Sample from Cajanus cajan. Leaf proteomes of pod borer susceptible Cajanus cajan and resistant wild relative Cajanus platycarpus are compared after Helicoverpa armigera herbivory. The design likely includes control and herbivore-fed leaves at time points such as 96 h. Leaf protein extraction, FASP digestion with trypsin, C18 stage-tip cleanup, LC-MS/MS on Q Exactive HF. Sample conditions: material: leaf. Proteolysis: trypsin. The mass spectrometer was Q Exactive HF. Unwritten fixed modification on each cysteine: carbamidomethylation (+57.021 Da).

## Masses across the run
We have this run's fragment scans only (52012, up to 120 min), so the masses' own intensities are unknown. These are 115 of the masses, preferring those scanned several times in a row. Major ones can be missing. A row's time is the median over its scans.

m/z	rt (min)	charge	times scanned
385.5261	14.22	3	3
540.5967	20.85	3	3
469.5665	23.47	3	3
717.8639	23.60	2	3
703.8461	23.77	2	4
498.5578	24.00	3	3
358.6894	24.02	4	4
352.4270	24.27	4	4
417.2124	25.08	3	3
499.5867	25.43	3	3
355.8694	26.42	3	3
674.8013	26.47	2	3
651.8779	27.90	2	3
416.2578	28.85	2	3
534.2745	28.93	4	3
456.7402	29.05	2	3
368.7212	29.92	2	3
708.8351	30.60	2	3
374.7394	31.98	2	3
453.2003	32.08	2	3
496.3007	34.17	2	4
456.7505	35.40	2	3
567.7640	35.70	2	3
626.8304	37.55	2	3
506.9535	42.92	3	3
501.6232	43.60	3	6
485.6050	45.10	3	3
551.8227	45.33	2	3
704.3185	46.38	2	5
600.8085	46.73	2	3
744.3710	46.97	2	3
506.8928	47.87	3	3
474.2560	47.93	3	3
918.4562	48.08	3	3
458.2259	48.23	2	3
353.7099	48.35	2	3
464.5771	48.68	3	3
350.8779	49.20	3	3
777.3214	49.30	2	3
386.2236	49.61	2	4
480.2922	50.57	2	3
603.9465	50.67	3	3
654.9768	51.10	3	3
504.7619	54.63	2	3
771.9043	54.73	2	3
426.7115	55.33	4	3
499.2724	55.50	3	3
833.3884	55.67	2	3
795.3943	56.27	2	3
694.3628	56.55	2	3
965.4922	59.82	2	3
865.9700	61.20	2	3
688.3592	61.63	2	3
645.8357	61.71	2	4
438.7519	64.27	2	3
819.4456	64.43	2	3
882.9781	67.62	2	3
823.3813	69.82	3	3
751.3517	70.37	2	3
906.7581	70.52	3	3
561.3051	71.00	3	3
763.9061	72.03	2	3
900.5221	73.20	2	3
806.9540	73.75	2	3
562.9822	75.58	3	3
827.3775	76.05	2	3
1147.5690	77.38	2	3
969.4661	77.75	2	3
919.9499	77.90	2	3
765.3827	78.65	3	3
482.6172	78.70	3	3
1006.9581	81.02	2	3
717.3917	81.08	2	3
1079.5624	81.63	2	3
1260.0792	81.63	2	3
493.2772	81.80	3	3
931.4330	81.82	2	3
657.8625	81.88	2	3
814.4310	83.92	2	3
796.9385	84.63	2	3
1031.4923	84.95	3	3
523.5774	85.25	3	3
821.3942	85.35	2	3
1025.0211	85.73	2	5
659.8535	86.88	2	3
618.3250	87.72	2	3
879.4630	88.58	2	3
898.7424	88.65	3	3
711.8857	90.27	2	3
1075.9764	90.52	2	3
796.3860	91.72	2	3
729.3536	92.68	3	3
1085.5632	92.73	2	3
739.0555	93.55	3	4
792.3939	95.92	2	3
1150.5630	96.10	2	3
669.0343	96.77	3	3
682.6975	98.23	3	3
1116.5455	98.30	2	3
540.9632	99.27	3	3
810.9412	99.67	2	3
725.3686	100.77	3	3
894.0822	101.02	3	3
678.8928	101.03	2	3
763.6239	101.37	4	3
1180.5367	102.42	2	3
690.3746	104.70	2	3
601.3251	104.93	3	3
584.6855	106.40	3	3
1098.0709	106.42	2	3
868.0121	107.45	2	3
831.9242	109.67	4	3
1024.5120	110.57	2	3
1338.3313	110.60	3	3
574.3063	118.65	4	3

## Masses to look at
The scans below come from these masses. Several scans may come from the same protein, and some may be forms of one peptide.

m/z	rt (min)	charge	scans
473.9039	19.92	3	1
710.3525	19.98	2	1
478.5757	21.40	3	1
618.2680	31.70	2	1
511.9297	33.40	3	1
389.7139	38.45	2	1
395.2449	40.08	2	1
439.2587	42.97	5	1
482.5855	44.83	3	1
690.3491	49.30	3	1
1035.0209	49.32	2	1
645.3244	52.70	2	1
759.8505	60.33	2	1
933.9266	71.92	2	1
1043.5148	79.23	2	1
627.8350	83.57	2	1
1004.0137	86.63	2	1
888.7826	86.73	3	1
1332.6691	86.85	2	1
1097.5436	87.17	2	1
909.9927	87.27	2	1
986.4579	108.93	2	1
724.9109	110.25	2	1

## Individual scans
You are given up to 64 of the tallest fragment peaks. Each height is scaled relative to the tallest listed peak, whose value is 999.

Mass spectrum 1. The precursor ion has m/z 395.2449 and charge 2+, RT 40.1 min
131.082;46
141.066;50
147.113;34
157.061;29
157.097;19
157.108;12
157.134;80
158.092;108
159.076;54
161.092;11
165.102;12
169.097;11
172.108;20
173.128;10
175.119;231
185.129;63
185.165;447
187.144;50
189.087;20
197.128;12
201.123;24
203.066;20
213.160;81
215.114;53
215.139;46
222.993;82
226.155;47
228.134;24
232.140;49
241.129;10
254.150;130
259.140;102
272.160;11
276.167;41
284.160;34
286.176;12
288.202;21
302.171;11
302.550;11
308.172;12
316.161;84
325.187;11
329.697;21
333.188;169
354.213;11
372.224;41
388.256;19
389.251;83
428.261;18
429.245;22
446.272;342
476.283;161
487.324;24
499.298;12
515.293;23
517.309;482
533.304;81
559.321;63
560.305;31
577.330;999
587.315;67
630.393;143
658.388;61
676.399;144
Ranking:
#1 LVTSLTR: confident
Protein: Coatomer subunit gamma (KK1_012349, A0A151TG92)
Marked peaks: y(1)-H2O (157.108) | y(1)-NH3 (158.092) | int TS-CO (161.092) | int VT-CO (173.128) | y(1) (175.119) | a(2) (185.165) | int LT-CO (187.144) | int TS (189.087) | int LT-H2O (197.128) | int VT (201.123) | b(2) (213.160) | int LT (215.139) | y(2)-NH3 (259.140) | y(2) (276.167) | int TSL-H2O (284.160) | int TSL (302.171) | y(6)-H2O²⁺ (329.697) | y(3)-NH3 (372.224) | y(3) (389.251) | y(4) (476.283) | y(5)-H2O (559.321) | y(5)-NH3 (560.305) | y(5) (577.330) | y(6)-H2O (658.388) | y(6) (676.399)

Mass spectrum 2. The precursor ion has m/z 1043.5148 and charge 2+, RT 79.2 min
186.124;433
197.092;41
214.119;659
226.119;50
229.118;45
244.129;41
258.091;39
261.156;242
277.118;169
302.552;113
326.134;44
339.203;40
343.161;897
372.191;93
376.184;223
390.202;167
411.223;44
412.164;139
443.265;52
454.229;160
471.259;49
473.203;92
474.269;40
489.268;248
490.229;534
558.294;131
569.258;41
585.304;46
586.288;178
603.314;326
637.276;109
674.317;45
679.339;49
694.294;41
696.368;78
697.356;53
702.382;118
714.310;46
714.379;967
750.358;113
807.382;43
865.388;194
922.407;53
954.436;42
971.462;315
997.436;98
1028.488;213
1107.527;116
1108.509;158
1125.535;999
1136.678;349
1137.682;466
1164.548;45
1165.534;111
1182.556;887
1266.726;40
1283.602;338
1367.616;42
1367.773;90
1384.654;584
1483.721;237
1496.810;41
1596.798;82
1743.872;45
Ranking:
#1 NVEFLVTTGPGPCPQLDNK: confident
Protein: Peptidyl-prolyl cis-trans isomerase (KK1_048448, A0A151QLZ1)
Marked peaks: a(2) (186.124) | b(2)-NH3 (197.092) | b(2) (214.119) | int PQ (226.119) | int VE (229.118) | y(2)-NH3 (244.129) | int PC (258.091) | y(2) (261.156) | int EF (277.118) | b(3)-NH3 (326.134) | int PQL (339.203) | b(3) (343.161) | int EFL-H2O (372.191) | y(3) (376.184) | int EFL (390.202) | int PGPC (412.164) | int PQLD (454.229) | y(4)-H2O (471.259) | b(4)-NH3 (473.203) | y(4) (489.268) | b(4) (490.229) | b(5)-H2O (585.304) | b(5)-NH3 (586.288) | b(5) (603.314) | int PGPCPQ (637.276) | y(6)-H2O (696.368) | y(6)-NH3 (697.356) | b(6) (702.382) | y(6) (714.379) | y(8)-NH3 (954.436) | y(8) (971.462) | y(9) (1028.488) | y(10)-H2O (1107.527) | y(10)-NH3 (1108.509) | y(10) (1125.535) | y(11)-H2O (1164.548) | y(11)-NH3 (1165.534) | y(11) (1182.556) | y(12) (1283.602) | y(13)-NH3 (1367.616) | y(13) (1384.654) | y(14) (1483.721) | y(15) (1596.798) | y(16) (1743.872)

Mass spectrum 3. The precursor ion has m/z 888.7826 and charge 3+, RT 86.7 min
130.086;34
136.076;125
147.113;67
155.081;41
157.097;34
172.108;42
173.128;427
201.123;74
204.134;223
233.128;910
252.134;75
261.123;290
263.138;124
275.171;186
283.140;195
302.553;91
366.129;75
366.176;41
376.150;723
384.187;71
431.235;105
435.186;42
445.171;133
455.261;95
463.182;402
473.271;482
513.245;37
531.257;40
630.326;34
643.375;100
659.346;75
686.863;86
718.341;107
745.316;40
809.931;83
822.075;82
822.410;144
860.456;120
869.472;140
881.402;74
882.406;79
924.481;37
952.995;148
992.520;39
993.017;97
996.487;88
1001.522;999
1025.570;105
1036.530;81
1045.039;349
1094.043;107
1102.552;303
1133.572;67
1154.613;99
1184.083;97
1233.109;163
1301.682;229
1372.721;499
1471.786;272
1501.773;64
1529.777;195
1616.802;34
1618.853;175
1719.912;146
Ranking:
#1 SLPYDSPGQTFVAFERPEGLPTAGK: confident
Protein: Coatomer subunit gamma (KK1_012349, A0A151TG92)
Marked peaks: y(1)-NH3 (130.086) | immonium Y (136.076) | y(1) (147.113) | int PG (155.081) | a(2) (173.128) | b(2) (201.123) | y(2) (204.134) | int PY-CO (233.128) | int PY (261.123) | y(3) (275.171) | int PGQ (283.140) | int YDS (366.129) | int PYD (376.150) | int PGQT (384.187) | y(5)-H2O (455.261) | int PYDS (463.182) | y(5) (473.271) | int PGQTF (531.257) | int PGQTFV (630.326) | y(7) (643.375) | y(13)²⁺ (686.863) | y(15)²⁺ (809.931) | y(23)³⁺ (822.075) | y(23)³⁺ isotope (822.410) | y(16)²⁺ (860.456) | y(9) (869.472) | y(17)²⁺ (924.481) | y(18)²⁺ (952.995) | y(19)-H2O²⁺ (992.520) | y(19)-NH3²⁺ (993.017) | y(19)²⁺ (1001.522) | y(10) (1025.570) | y(20)-NH3²⁺ (1036.530) | y(20)²⁺ (1045.039) | y(21)-NH3²⁺ (1094.043) | y(21)²⁺ (1102.552) | y(11) (1154.613) | y(22)²⁺ (1184.083) | y(12) (1301.682) | y(13) (1372.721) | y(14) (1471.786) | y(15) (1618.853) | y(16) (1719.912)

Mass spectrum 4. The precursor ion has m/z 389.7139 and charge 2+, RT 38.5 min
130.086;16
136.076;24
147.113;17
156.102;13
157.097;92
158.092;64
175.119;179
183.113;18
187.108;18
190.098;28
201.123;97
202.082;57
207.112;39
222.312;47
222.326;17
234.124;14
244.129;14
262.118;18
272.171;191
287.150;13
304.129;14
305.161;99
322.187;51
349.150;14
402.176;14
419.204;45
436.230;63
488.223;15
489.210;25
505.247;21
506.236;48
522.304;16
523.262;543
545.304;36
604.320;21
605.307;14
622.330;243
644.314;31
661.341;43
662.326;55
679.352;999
Ranking:
#1 VGVSNFR: confident
Protein: Coatomer subunit gamma (KK1_012349, A0A151TG92)
Marked peaks: b(2) (157.097) | y(1)-NH3 (158.092) | y(1) (175.119) | int VS (187.108) | int SN (202.082) | int NF-CO (234.124) | int GVS (244.129) | int NF (262.118) | y(2)-NH3 (305.161) | y(2) (322.187) | int SNF (349.150) | y(3)-NH3 (419.204) | y(3) (436.230) | y(4)-H2O (505.247) | y(4)-NH3 (506.236) | y(4) (523.262) | y(5)-NH3 (605.307) | y(5) (622.330) | y(6)-H2O (661.341) | y(6)-NH3 (662.326) | y(6) (679.352)

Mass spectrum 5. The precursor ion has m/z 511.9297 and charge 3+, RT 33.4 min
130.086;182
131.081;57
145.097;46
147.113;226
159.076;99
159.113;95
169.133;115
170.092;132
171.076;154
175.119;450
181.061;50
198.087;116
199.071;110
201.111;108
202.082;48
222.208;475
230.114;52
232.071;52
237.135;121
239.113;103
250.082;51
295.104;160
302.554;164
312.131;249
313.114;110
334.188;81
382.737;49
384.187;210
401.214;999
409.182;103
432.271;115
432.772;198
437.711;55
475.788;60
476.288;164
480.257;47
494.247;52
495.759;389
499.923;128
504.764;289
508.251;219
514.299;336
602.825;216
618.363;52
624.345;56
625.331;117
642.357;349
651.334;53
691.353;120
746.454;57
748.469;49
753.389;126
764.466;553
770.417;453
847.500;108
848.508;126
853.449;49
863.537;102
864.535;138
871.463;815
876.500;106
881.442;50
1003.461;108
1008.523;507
Ranking:
#1 QSNPVHTQQLPER: confident
Protein: Rae1-like protein At1g80670 family (KK1_022942, A0A151T0F9)
Marked peaks: y(1) (175.119) | b(2)-H2O (198.087) | b(2)-NH3 (199.071) | y(3)²⁺ (201.111) | int SN (202.082) | int TQ (230.114) | int VH (237.135) | int HT (239.113) | b(3)-H2O (312.131) | b(3)-NH3 (313.114) | int PVH (334.188) | y(3)-NH3 (384.187) | y(3) (401.214) | b(4)-H2O (409.182) | b(8)-H2O²⁺ (437.711) | y(8)-H2O²⁺ (495.759) | y(8)²⁺ (504.764) | b(5)-H2O (508.251) | y(4) (514.299) | y(10)²⁺ (602.825) | y(5)-H2O (624.345) | y(5)-NH3 (625.331) | y(5) (642.357) | y(11)-NH3²⁺ (651.334) | int PVHTQQ (691.353) | y(6)-NH3 (753.389) | y(6) (770.417) | y(7)-H2O (853.449) | y(7) (871.463) | b(9)-NH3 (1003.461) | y(8) (1008.523)

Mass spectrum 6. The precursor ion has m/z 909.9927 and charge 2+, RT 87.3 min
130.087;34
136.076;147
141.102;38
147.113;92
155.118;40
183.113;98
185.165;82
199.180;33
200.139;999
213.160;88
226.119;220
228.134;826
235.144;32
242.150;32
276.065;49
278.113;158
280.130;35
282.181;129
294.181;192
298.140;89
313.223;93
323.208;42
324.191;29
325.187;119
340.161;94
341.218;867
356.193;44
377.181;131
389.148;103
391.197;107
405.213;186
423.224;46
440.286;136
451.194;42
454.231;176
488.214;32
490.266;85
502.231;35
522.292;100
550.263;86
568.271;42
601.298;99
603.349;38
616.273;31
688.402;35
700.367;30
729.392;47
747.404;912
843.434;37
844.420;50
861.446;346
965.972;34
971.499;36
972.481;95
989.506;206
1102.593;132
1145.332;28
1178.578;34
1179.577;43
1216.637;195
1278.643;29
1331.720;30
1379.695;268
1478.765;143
Ranking:
#1 NLIVYNLQNPQVEFK: confident
Protein: Rae1-like protein At1g80670 family (KK1_022942, A0A151T0F9)
Marked peaks: y(1)-NH3 (130.087) | immonium Y (136.076) | y(1) (147.113) | int IV-CO (185.165) | a(2) (200.139) | int IV (213.160) | int PQ (226.119) | b(2) (228.134) | int LQ (242.150) | int YN (278.113) | y(2) (294.181) | a(3) (313.223) | b(3)-H2O (323.208) | b(3)-NH3 (324.191) | int PQV (325.187) | int QNP (340.161) | b(3) (341.218) | int NLQ (356.193) | int VYN (377.181) | int YNL (391.197) | y(3)-H2O (405.213) | y(3) (423.224) | b(4) (440.286) | int PQVE (454.231) | int IVYN (490.266) | y(4) (522.292) | int PQVEF (601.298) | b(5) (603.349) | b(6)-NH3 (700.367) | y(6)-H2O (729.392) | y(6) (747.404) | y(7)-H2O (843.434) | y(7)-NH3 (844.420) | y(7) (861.446) | y(8)-H2O (971.499) | y(8)-NH3 (972.481) | y(8) (989.506) | y(9) (1102.593) | y(10) (1216.637) | y(11) (1379.695) | y(12) (1478.765)

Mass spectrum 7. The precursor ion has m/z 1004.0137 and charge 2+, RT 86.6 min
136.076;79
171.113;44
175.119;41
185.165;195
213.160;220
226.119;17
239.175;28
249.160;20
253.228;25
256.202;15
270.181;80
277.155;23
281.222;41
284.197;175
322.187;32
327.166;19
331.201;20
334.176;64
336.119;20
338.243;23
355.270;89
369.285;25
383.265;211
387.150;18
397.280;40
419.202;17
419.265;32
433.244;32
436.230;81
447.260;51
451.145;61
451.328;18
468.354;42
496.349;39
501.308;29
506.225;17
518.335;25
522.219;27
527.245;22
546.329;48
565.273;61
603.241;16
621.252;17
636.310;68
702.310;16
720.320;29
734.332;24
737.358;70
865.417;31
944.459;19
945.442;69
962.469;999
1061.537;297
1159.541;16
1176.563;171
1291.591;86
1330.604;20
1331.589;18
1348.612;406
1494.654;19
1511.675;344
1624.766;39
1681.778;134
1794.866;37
Ranking: no confident match

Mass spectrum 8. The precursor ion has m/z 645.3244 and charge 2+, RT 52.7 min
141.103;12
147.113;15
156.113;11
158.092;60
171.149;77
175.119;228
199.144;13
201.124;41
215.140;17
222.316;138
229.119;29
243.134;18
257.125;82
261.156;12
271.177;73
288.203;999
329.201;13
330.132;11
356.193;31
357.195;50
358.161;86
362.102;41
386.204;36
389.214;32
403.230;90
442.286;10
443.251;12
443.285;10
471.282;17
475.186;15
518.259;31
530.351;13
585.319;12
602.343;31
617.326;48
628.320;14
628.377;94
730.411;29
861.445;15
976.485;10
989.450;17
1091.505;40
Ranking:
#1 VVDDMLVEQGGK: probable
Protein: NADPH--cytochrome P450 reductase (KK1_003732, A0A151SRS9)
Marked peaks: y(1) (147.113) | a(2) (171.149) | b(2) (199.144) | y(3) (261.156) | y(7)-NH3²⁺ (357.195) | y(4) (389.214) | y(5) (518.259) | y(6) (617.326) | y(7) (730.411) | y(8) (861.445) | y(9) (976.485) | y(10) (1091.505)

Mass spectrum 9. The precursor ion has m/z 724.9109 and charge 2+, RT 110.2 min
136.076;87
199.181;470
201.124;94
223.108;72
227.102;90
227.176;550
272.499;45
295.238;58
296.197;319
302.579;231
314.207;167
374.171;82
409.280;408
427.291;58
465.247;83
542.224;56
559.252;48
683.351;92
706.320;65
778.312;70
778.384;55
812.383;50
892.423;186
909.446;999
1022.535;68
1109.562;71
Ranking:
#1 LLLSIPEFANFGK: confident
Protein: Coatomer subunit gamma (KK1_012349, A0A151TG92)
Marked peaks: a(2) (199.181) | int LS (201.124) | int PE (227.102) | b(2) (227.176) | int LLS-H2O (296.197) | int LLS (314.207) | int PEF (374.171) | b(4)-H2O (409.280) | b(4) (427.291) | y(4) (465.247) | int PEFAN (559.252) | y(6) (683.351) | int PEFANF (706.320) | y(8)-NH3 (892.423) | y(8) (909.446) | y(9) (1022.535) | y(10) (1109.562)

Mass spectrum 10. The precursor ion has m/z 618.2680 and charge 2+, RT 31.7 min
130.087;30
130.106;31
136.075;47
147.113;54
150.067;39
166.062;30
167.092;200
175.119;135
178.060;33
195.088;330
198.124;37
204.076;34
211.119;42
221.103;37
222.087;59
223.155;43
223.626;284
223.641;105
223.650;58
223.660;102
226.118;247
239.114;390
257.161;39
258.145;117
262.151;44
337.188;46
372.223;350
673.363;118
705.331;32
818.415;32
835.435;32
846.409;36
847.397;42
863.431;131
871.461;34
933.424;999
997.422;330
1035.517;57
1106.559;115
Ranking: unassigned

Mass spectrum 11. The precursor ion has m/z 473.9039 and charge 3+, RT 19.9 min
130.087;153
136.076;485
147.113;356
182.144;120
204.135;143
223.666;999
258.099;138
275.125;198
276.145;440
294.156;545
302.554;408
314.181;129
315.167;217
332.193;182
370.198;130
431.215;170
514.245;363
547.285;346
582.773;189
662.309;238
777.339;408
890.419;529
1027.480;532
Ranking:
#1 VGVHHLDDSQQGK: confident
Protein: Rae1-like protein At1g80670 family (KK1_022942, A0A151T0F9)
Marked peaks: y(1)-NH3 (130.087) | y(1) (147.113) | y(2) (204.135) | int HH (275.125) | int GVH (294.156) | y(3)-H2O (314.181) | y(3)-NH3 (315.167) | y(3) (332.193) | int GVHH (431.215) | y(9)²⁺ (514.245) | y(5) (547.285) | y(10)²⁺ (582.773) | y(6) (662.309) | y(7) (777.339) | y(8) (890.419) | y(9) (1027.480)

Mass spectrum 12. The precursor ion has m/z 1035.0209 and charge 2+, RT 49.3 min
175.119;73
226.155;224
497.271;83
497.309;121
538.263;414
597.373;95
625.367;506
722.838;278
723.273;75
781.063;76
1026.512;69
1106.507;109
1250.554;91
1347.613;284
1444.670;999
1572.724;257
Ranking:
#1 KPTGLGAPPSGPPSTADAYER: probable
Protein: Coatomer subunit gamma (KK1_012349, A0A151TG92)
Marked peaks: y(1) (175.119) | b(2) (226.155) | int PTGLGA (497.271) | b(5) (497.309) | y(4) (538.263) | a(7) (597.373) | b(7) (625.367) | y(14)²⁺ (722.838) | prec-NH3²⁺ (1026.512) | y(10) (1106.507) | y(12) (1250.554) | y(13) (1347.613) | y(14) (1444.670) | y(16) (1572.724)

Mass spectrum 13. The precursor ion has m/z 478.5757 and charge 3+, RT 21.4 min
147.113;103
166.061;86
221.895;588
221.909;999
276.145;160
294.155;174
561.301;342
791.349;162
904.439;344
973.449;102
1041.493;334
Ranking:
#1 VGVHHLDDAQQSK: probable
Protein: a variant or close relative of Rae1-like protein At1g80670 family (KK1_022942, A0A151T0F9)
Marked peaks: y(1) (147.113) | int GVH (294.155) | y(5) (561.301) | y(7) (791.349) | y(8) (904.439) | y(9) (1041.493)

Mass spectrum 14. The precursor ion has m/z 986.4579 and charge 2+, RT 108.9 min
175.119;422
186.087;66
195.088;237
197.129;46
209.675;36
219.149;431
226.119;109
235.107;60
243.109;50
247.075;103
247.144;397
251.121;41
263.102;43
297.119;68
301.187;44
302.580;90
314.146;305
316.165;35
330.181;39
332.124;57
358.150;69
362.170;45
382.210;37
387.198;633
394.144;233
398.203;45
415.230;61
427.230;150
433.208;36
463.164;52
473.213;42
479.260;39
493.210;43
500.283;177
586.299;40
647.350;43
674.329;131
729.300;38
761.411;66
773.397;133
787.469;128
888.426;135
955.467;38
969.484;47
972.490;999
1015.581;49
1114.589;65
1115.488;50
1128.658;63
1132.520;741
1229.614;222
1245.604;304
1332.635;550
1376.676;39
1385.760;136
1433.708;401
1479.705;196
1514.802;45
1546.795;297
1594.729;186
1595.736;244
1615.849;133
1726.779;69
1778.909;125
Ranking:
#1 VFMDFSLCPNNFLPDR: confident
Protein: Peptidyl-prolyl cis-trans isomerase (KK1_048448, A0A151QLZ1)
Marked peaks: y(1) (175.119) | a(2) (219.149) | int FS (235.107) | int MD (247.075) | b(2) (247.144) | int DF (263.102) | y(3) (387.198) | int FMD (394.144) | int PNNF (473.213) | b(4) (493.210) | y(4) (500.283) | int PNNFL (586.299) | y(5) (647.350) | y(8)-NH3 (955.467) | y(8) (972.490) | y(9)-NH3 (1115.488) | y(9) (1132.520) | y(10) (1245.604) | y(11) (1332.635) | y(12) (1479.705) | y(13) (1594.729) | y(13) isotope (1595.736)

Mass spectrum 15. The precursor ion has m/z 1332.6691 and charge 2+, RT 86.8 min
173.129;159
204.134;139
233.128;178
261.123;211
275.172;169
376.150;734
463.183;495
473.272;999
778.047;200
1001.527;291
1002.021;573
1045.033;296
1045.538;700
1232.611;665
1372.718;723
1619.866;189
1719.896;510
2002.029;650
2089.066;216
Same neutral mass as scan 3, in a different charge state and at about the same time. The peaks in common include that scan's y(2), y(3), y(5), y(13), y(16), y(19)²⁺ and y(20)²⁺.
Ranking:
#1 SLPYDSPGQTFVAFERPEGLPTAGK: probable
Protein: Coatomer subunit gamma (KK1_012349, A0A151TG92)
Marked peaks: a(2) (173.129) | y(2) (204.134) | int PY-CO (233.128) | int PY (261.123) | y(3) (275.172) | int PYD (376.150) | int PYDS (463.183) | y(5) (473.272) | y(19)²⁺ (1001.527) | y(19)²⁺ isotope (1002.021) | y(20)²⁺ (1045.033) | y(20)²⁺ isotope (1045.538) | y(23)²⁺ (1232.611) | y(13) (1372.718) | y(16) (1719.896) | y(19) (2002.029) | y(20) (2089.066)

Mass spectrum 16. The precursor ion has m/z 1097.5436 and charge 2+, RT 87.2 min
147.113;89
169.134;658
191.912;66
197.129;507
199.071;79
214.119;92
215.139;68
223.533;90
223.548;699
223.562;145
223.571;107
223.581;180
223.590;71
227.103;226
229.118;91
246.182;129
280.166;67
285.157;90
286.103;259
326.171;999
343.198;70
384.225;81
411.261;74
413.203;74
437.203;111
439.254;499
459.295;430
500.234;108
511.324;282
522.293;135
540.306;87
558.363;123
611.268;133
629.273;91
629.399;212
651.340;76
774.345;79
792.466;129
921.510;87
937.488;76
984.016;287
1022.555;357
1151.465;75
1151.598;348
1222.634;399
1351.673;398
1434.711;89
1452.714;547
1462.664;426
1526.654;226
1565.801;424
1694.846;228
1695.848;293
Ranking:
#1 SSEPVELTEAETEYAVNVVK: confident
Protein: Coatomer subunit gamma (KK1_012349, A0A151TG92)
Marked peaks: y(1) (147.113) | y(2) (246.182) | int AVN (285.157) | b(3)-H2O (286.103) | int EPV (326.171) | int AVNV (384.225) | int SEPV (413.203) | int PVEL (439.254) | y(4) (459.295) | b(5) (500.234) | int PVELT (540.306) | y(5) (558.363) | b(6)-H2O (611.268) | b(6) (629.273) | y(6) (629.399) | y(7) (792.466) | y(8) (921.510) | y(17)-NH3²⁺ (937.488) | y(9) (1022.555) | y(10) (1151.598) | y(11) (1222.634) | y(12) (1351.673) | y(13)-H2O (1434.711) | y(13) (1452.714) | y(14) (1565.801) | y(15) (1694.846) | y(15) isotope (1695.848)

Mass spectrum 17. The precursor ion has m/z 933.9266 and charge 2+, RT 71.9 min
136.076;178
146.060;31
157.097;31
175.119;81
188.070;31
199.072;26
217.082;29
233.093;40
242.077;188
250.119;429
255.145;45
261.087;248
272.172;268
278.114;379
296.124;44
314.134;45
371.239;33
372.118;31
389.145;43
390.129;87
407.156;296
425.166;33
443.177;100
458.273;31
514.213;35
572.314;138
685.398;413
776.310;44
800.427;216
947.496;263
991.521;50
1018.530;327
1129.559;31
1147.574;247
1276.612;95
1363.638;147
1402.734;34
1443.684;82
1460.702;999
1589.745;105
Ranking:
#1 NYEPSEEAFDINSVPR: confident
Protein: Coatomer subunit gamma (KK1_012349, A0A151TG92)
Marked peaks: immonium Y (136.076) | y(1) (175.119) | int SE-H2O (199.072) | int SE (217.082) | a(2) (250.119) | y(2)-NH3 (255.145) | b(2)-NH3 (261.087) | y(2) (272.172) | b(2) (278.114) | int EPS-H2O (296.124) | int EPS (314.134) | y(3) (371.239) | b(3)-H2O (389.145) | b(3)-NH3 (390.129) | b(3) (407.156) | int EPSE (443.177) | y(4) (458.273) | int PSEEA (514.213) | y(5) (572.314) | y(6) (685.398) | y(7) (800.427) | y(8) (947.496) | y(9) (1018.530) | y(10)-H2O (1129.559) | y(10) (1147.574) | y(11) (1276.612) | y(12) (1363.638) | y(13)-NH3 (1443.684) | y(13) (1460.702) | y(14) (1589.745)

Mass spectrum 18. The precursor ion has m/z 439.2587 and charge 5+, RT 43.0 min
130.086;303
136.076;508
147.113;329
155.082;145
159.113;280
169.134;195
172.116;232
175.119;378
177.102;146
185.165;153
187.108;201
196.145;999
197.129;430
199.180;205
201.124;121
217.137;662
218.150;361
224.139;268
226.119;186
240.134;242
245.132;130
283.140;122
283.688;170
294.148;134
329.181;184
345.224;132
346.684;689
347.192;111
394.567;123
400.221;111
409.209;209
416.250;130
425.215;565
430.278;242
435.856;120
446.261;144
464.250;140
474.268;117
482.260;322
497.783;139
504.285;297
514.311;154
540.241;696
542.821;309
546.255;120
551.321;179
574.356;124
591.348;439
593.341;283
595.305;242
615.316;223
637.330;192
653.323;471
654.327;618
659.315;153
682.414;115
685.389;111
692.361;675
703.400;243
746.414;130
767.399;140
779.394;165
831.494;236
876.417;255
Ranking: no peptide assigned

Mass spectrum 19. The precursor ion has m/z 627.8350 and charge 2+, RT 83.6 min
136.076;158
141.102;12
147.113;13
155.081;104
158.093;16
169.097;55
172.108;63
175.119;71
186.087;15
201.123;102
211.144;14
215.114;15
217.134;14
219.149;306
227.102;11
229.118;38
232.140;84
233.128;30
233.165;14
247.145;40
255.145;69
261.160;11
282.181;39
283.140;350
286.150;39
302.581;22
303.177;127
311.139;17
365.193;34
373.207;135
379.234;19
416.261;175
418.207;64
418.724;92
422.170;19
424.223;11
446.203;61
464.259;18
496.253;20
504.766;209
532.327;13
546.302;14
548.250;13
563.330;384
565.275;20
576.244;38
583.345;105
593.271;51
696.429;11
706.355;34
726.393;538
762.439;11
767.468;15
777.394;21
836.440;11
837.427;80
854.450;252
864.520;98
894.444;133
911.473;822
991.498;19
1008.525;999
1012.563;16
Ranking:
#1 VFPGQYFLAGR: confident
Protein: Peptidyl-prolyl cis-trans isomerase (KK1_048448, A0A151QLZ1)
Marked peaks: immonium Y (136.076) | int PG (155.081) | y(1)-NH3 (158.093) | y(1) (175.119) | int GQ (186.087) | y(2)-NH3 (215.114) | a(2) (219.149) | y(2) (232.140) | int FL-CO (233.165) | b(2) (247.145) | int FL (261.160) | int PGQ (283.140) | y(3)-NH3 (286.150) | y(3) (303.177) | int YF (311.139) | y(4) (416.261) | int YFL (424.223) | int PGQY (446.203) | y(9)-NH3²⁺ (496.253) | y(9)²⁺ (504.766) | y(5)-NH3 (546.302) | y(5) (563.330) | int PGQYF (593.271) | int PGQYFL (706.355) | y(6) (726.393) | y(7)-NH3 (837.427) | y(7) (854.450) | y(8)-NH3 (894.444) | y(8) (911.473) | y(9)-NH3 (991.498) | y(9) (1008.525)

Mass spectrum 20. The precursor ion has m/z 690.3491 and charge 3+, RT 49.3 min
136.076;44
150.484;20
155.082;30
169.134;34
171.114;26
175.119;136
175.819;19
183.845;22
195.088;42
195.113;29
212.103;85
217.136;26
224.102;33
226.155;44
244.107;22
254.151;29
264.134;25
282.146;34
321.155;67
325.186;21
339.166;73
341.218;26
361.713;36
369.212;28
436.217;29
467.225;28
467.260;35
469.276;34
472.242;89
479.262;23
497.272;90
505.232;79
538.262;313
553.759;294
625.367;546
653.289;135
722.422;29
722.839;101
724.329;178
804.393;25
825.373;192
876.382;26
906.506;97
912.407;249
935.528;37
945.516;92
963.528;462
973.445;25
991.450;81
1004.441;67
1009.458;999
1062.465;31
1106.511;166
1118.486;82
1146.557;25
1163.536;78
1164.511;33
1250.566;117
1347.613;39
Same neutral mass as scan 12, at another charge and at about the same time. Shared peaks include scan 12's b(2), b(7), y(1), y(4), y(10), y(12), y(13) and y(14)²⁺.
Ranking:
#1 KPTGLGAPPSGPPSTADAYER: confident
Protein: Coatomer subunit gamma (KK1_012349, A0A151TG92)
Marked peaks: immonium Y (136.076) | int GP (155.082) | int GL (171.114) | y(1) (175.119) | int PP (195.113) | b(2) (226.155) | int PPS-H2O (264.134) | int PPS (282.146) | int PPSG (339.166) | b(8)²⁺ (361.713) | int PTGL (369.212) | int PPSGP (436.217) | y(3) (467.225) | int PTGLGA (497.272) | y(9)²⁺ (505.232) | y(4) (538.262) | y(10)²⁺ (553.759) | b(7) (625.367) | y(5) (653.289) | b(8) (722.422) | y(14)²⁺ (722.839) | y(6) (724.329) | y(7) (825.373) | b(10) (906.506) | y(8) (912.407) | a(11) (935.528) | b(11)-H2O (945.516) | b(11) (963.528) | y(9)-H2O (991.450) | y(9) (1009.458) | y(10) (1106.511) | y(11) (1163.536) | y(12) (1250.566) | y(13) (1347.613)

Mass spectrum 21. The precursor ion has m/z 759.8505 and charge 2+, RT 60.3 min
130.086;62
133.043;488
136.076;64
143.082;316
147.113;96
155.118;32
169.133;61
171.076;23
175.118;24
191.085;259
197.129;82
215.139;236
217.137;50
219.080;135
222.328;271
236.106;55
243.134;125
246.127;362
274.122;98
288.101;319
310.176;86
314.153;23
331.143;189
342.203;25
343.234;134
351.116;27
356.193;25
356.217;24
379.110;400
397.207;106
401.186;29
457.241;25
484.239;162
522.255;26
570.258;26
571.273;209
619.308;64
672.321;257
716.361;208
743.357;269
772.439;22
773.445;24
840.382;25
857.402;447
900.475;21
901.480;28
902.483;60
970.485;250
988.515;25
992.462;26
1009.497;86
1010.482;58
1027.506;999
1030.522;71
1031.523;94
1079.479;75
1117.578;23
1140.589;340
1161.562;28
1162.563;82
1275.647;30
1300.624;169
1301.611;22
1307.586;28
Ranking:
#1 SMCLGLNATSSSYK: confident
Protein: Peptidyl-prolyl cis-trans isomerase (KK1_048448, A0A151QLZ1)
Marked peaks: y(1)-NH3 (130.086) | immonium C(cam) (133.043) | immonium Y (136.076) | y(1) (147.113) | a(2) (191.085) | b(2) (219.080) | int CL-CO (246.127) | int CL (274.122) | y(2) (310.176) | int CLG (331.143) | a(3) (351.116) | int GLNA (356.193) | b(3) (379.110) | y(3) (397.207) | y(4) (484.239) | y(5) (571.273) | y(6) (672.321) | y(7) (743.357) | y(8)-NH3 (840.382) | y(8) (857.402) | y(9) (970.485) | y(10)-H2O (1009.497) | y(10)-NH3 (1010.482) | y(10) (1027.506) | y(11) (1140.589) | y(12) (1300.624)

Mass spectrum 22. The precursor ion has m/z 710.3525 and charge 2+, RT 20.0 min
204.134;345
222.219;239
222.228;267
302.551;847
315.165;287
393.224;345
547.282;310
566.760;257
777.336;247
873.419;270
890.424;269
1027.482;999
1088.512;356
Same neutral mass as scan 11, in a different charge state and at about the same time. Shared peaks include scan 11's y(2), y(5), y(7), y(8) and y(9).
Ranking:
#1 VGVHHLDDSQQGK: confident
Protein: Rae1-like protein At1g80670 family (KK1_022942, A0A151T0F9)
Marked peaks: y(2) (204.134) | y(3)-NH3 (315.165) | b(4) (393.224) | y(5) (547.282) | y(7) (777.336) | b(8) (873.419) | y(8) (890.424) | y(9) (1027.482) | b(10) (1088.512)

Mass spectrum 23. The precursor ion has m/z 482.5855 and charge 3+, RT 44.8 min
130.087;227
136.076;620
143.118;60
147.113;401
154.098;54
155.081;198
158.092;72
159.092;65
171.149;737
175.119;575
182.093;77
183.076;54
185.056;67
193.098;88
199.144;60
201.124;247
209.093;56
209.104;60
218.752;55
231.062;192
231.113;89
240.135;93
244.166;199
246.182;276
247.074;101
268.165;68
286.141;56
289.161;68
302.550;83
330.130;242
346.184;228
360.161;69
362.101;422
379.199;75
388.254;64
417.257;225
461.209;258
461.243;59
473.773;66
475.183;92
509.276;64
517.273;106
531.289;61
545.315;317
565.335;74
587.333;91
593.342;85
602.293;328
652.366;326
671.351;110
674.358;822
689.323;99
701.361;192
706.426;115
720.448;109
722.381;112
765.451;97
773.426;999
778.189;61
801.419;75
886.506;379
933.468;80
Compared with scan 8, this peptide measures about 156.10 Da heavier. The peaks in common include that scan's b(2). Moved by the same mass: that scan's y(3) to 417.257 (y(4) here), y(4) to 545.315 (y(5) here), y(5) to 674.358 (y(6) here), y(6) to 773.426 (y(7) here), y(7) to 886.506 (y(8) here).
Ranking:
#1 VVDDMLVEQGGKR: confident
Protein: NADPH--cytochrome P450 reductase (KK1_003732, A0A151SRS9)
Marked peaks: y(1)-NH3 (158.092) | a(2) (171.149) | y(1) (175.119) | b(2) (199.144) | int VDD (330.130) | int DML (360.161) | int DDM (362.101) | y(4) (417.257) | int DDML (475.183) | y(9)²⁺ (509.276) | y(5) (545.315) | y(6) (674.358) | y(7) (773.426) | y(8) (886.506)

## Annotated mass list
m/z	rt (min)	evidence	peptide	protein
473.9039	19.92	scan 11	VGVHHLDDSQQGK	Rae1-like protein At1g80670 family (A0A151T0F9)
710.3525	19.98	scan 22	VGVHHLDDSQQGK	Rae1-like protein At1g80670 family (A0A151T0F9)
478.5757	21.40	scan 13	VGVHHLDDAQQSK	a variant or close relative of Rae1-like protein At1g80670 family (A0A151T0F9)
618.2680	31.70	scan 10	not assigned	-
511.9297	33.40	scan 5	QSNPVHTQQLPER	Rae1-like protein At1g80670 family (A0A151T0F9)
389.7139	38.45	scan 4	VGVSNFR	Coatomer subunit gamma (A0A151TG92)
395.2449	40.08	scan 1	LVTSLTR	Coatomer subunit gamma (A0A151TG92)
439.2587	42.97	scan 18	not assigned	-
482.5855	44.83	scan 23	VVDDMLVEQGGKR	NADPH--cytochrome P450 reductase (A0A151SRS9)
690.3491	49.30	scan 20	KPTGLGAPPSGPPSTADAYER	Coatomer subunit gamma (A0A151TG92)
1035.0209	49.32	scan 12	KPTGLGAPPSGPPSTADAYER	Coatomer subunit gamma (A0A151TG92)
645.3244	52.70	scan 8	VVDDMLVEQGGK	NADPH--cytochrome P450 reductase (A0A151SRS9)
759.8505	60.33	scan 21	SMCLGLNATSSSYK	Peptidyl-prolyl cis-trans isomerase (A0A151QLZ1)
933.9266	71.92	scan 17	NYEPSEEAFDINSVPR	Coatomer subunit gamma (A0A151TG92)
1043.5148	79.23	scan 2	NVEFLVTTGPGPCPQLDNK	Peptidyl-prolyl cis-trans isomerase (A0A151QLZ1)
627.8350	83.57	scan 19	VFPGQYFLAGR	Peptidyl-prolyl cis-trans isomerase (A0A151QLZ1)
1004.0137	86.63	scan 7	not assigned	-
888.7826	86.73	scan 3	SLPYDSPGQTFVAFERPEGLPTAGK	Coatomer subunit gamma (A0A151TG92)
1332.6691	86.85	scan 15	SLPYDSPGQTFVAFERPEGLPTAGK	Coatomer subunit gamma (A0A151TG92)
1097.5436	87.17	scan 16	SSEPVELTEAETEYAVNVVK	Coatomer subunit gamma (A0A151TG92)
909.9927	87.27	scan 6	NLIVYNLQNPQVEFK	Rae1-like protein At1g80670 family (A0A151T0F9)
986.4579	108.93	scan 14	VFMDFSLCPNNFLPDR	Peptidyl-prolyl cis-trans isomerase (A0A151QLZ1)
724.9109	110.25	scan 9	LLLSIPEFANFGK	Coatomer subunit gamma (A0A151TG92)

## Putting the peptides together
- Scans 1, 3, 4, 9, 12, 15, 16, 17 and 20: 7 peptides of Coatomer subunit gamma (KK1_012349, A0A151TG92). These scans cover residues 229-235, 587-602, 618-651, 655-674, 721-745 and 789-795 of its 900 residues.
- Scans 2, 14, 19 and 21: 4 peptides of Peptidyl-prolyl cis-trans isomerase (KK1_048448, A0A151QLZ1). These scans cover residues 44-59, 94-107, 114-124 and 182-200 of its 225 residues.
- Scans 5, 6, 11, 13 and 22: 4 peptides of Rae1-like protein At1g80670 family (KK1_022942, A0A151T0F9) or of its close relatives.
- Scans 8 and 23: 2 peptides of NADPH--cytochrome P450 reductase (KK1_003732, A0A151SRS9). These scans cover residues 210-222 of its 704 residues.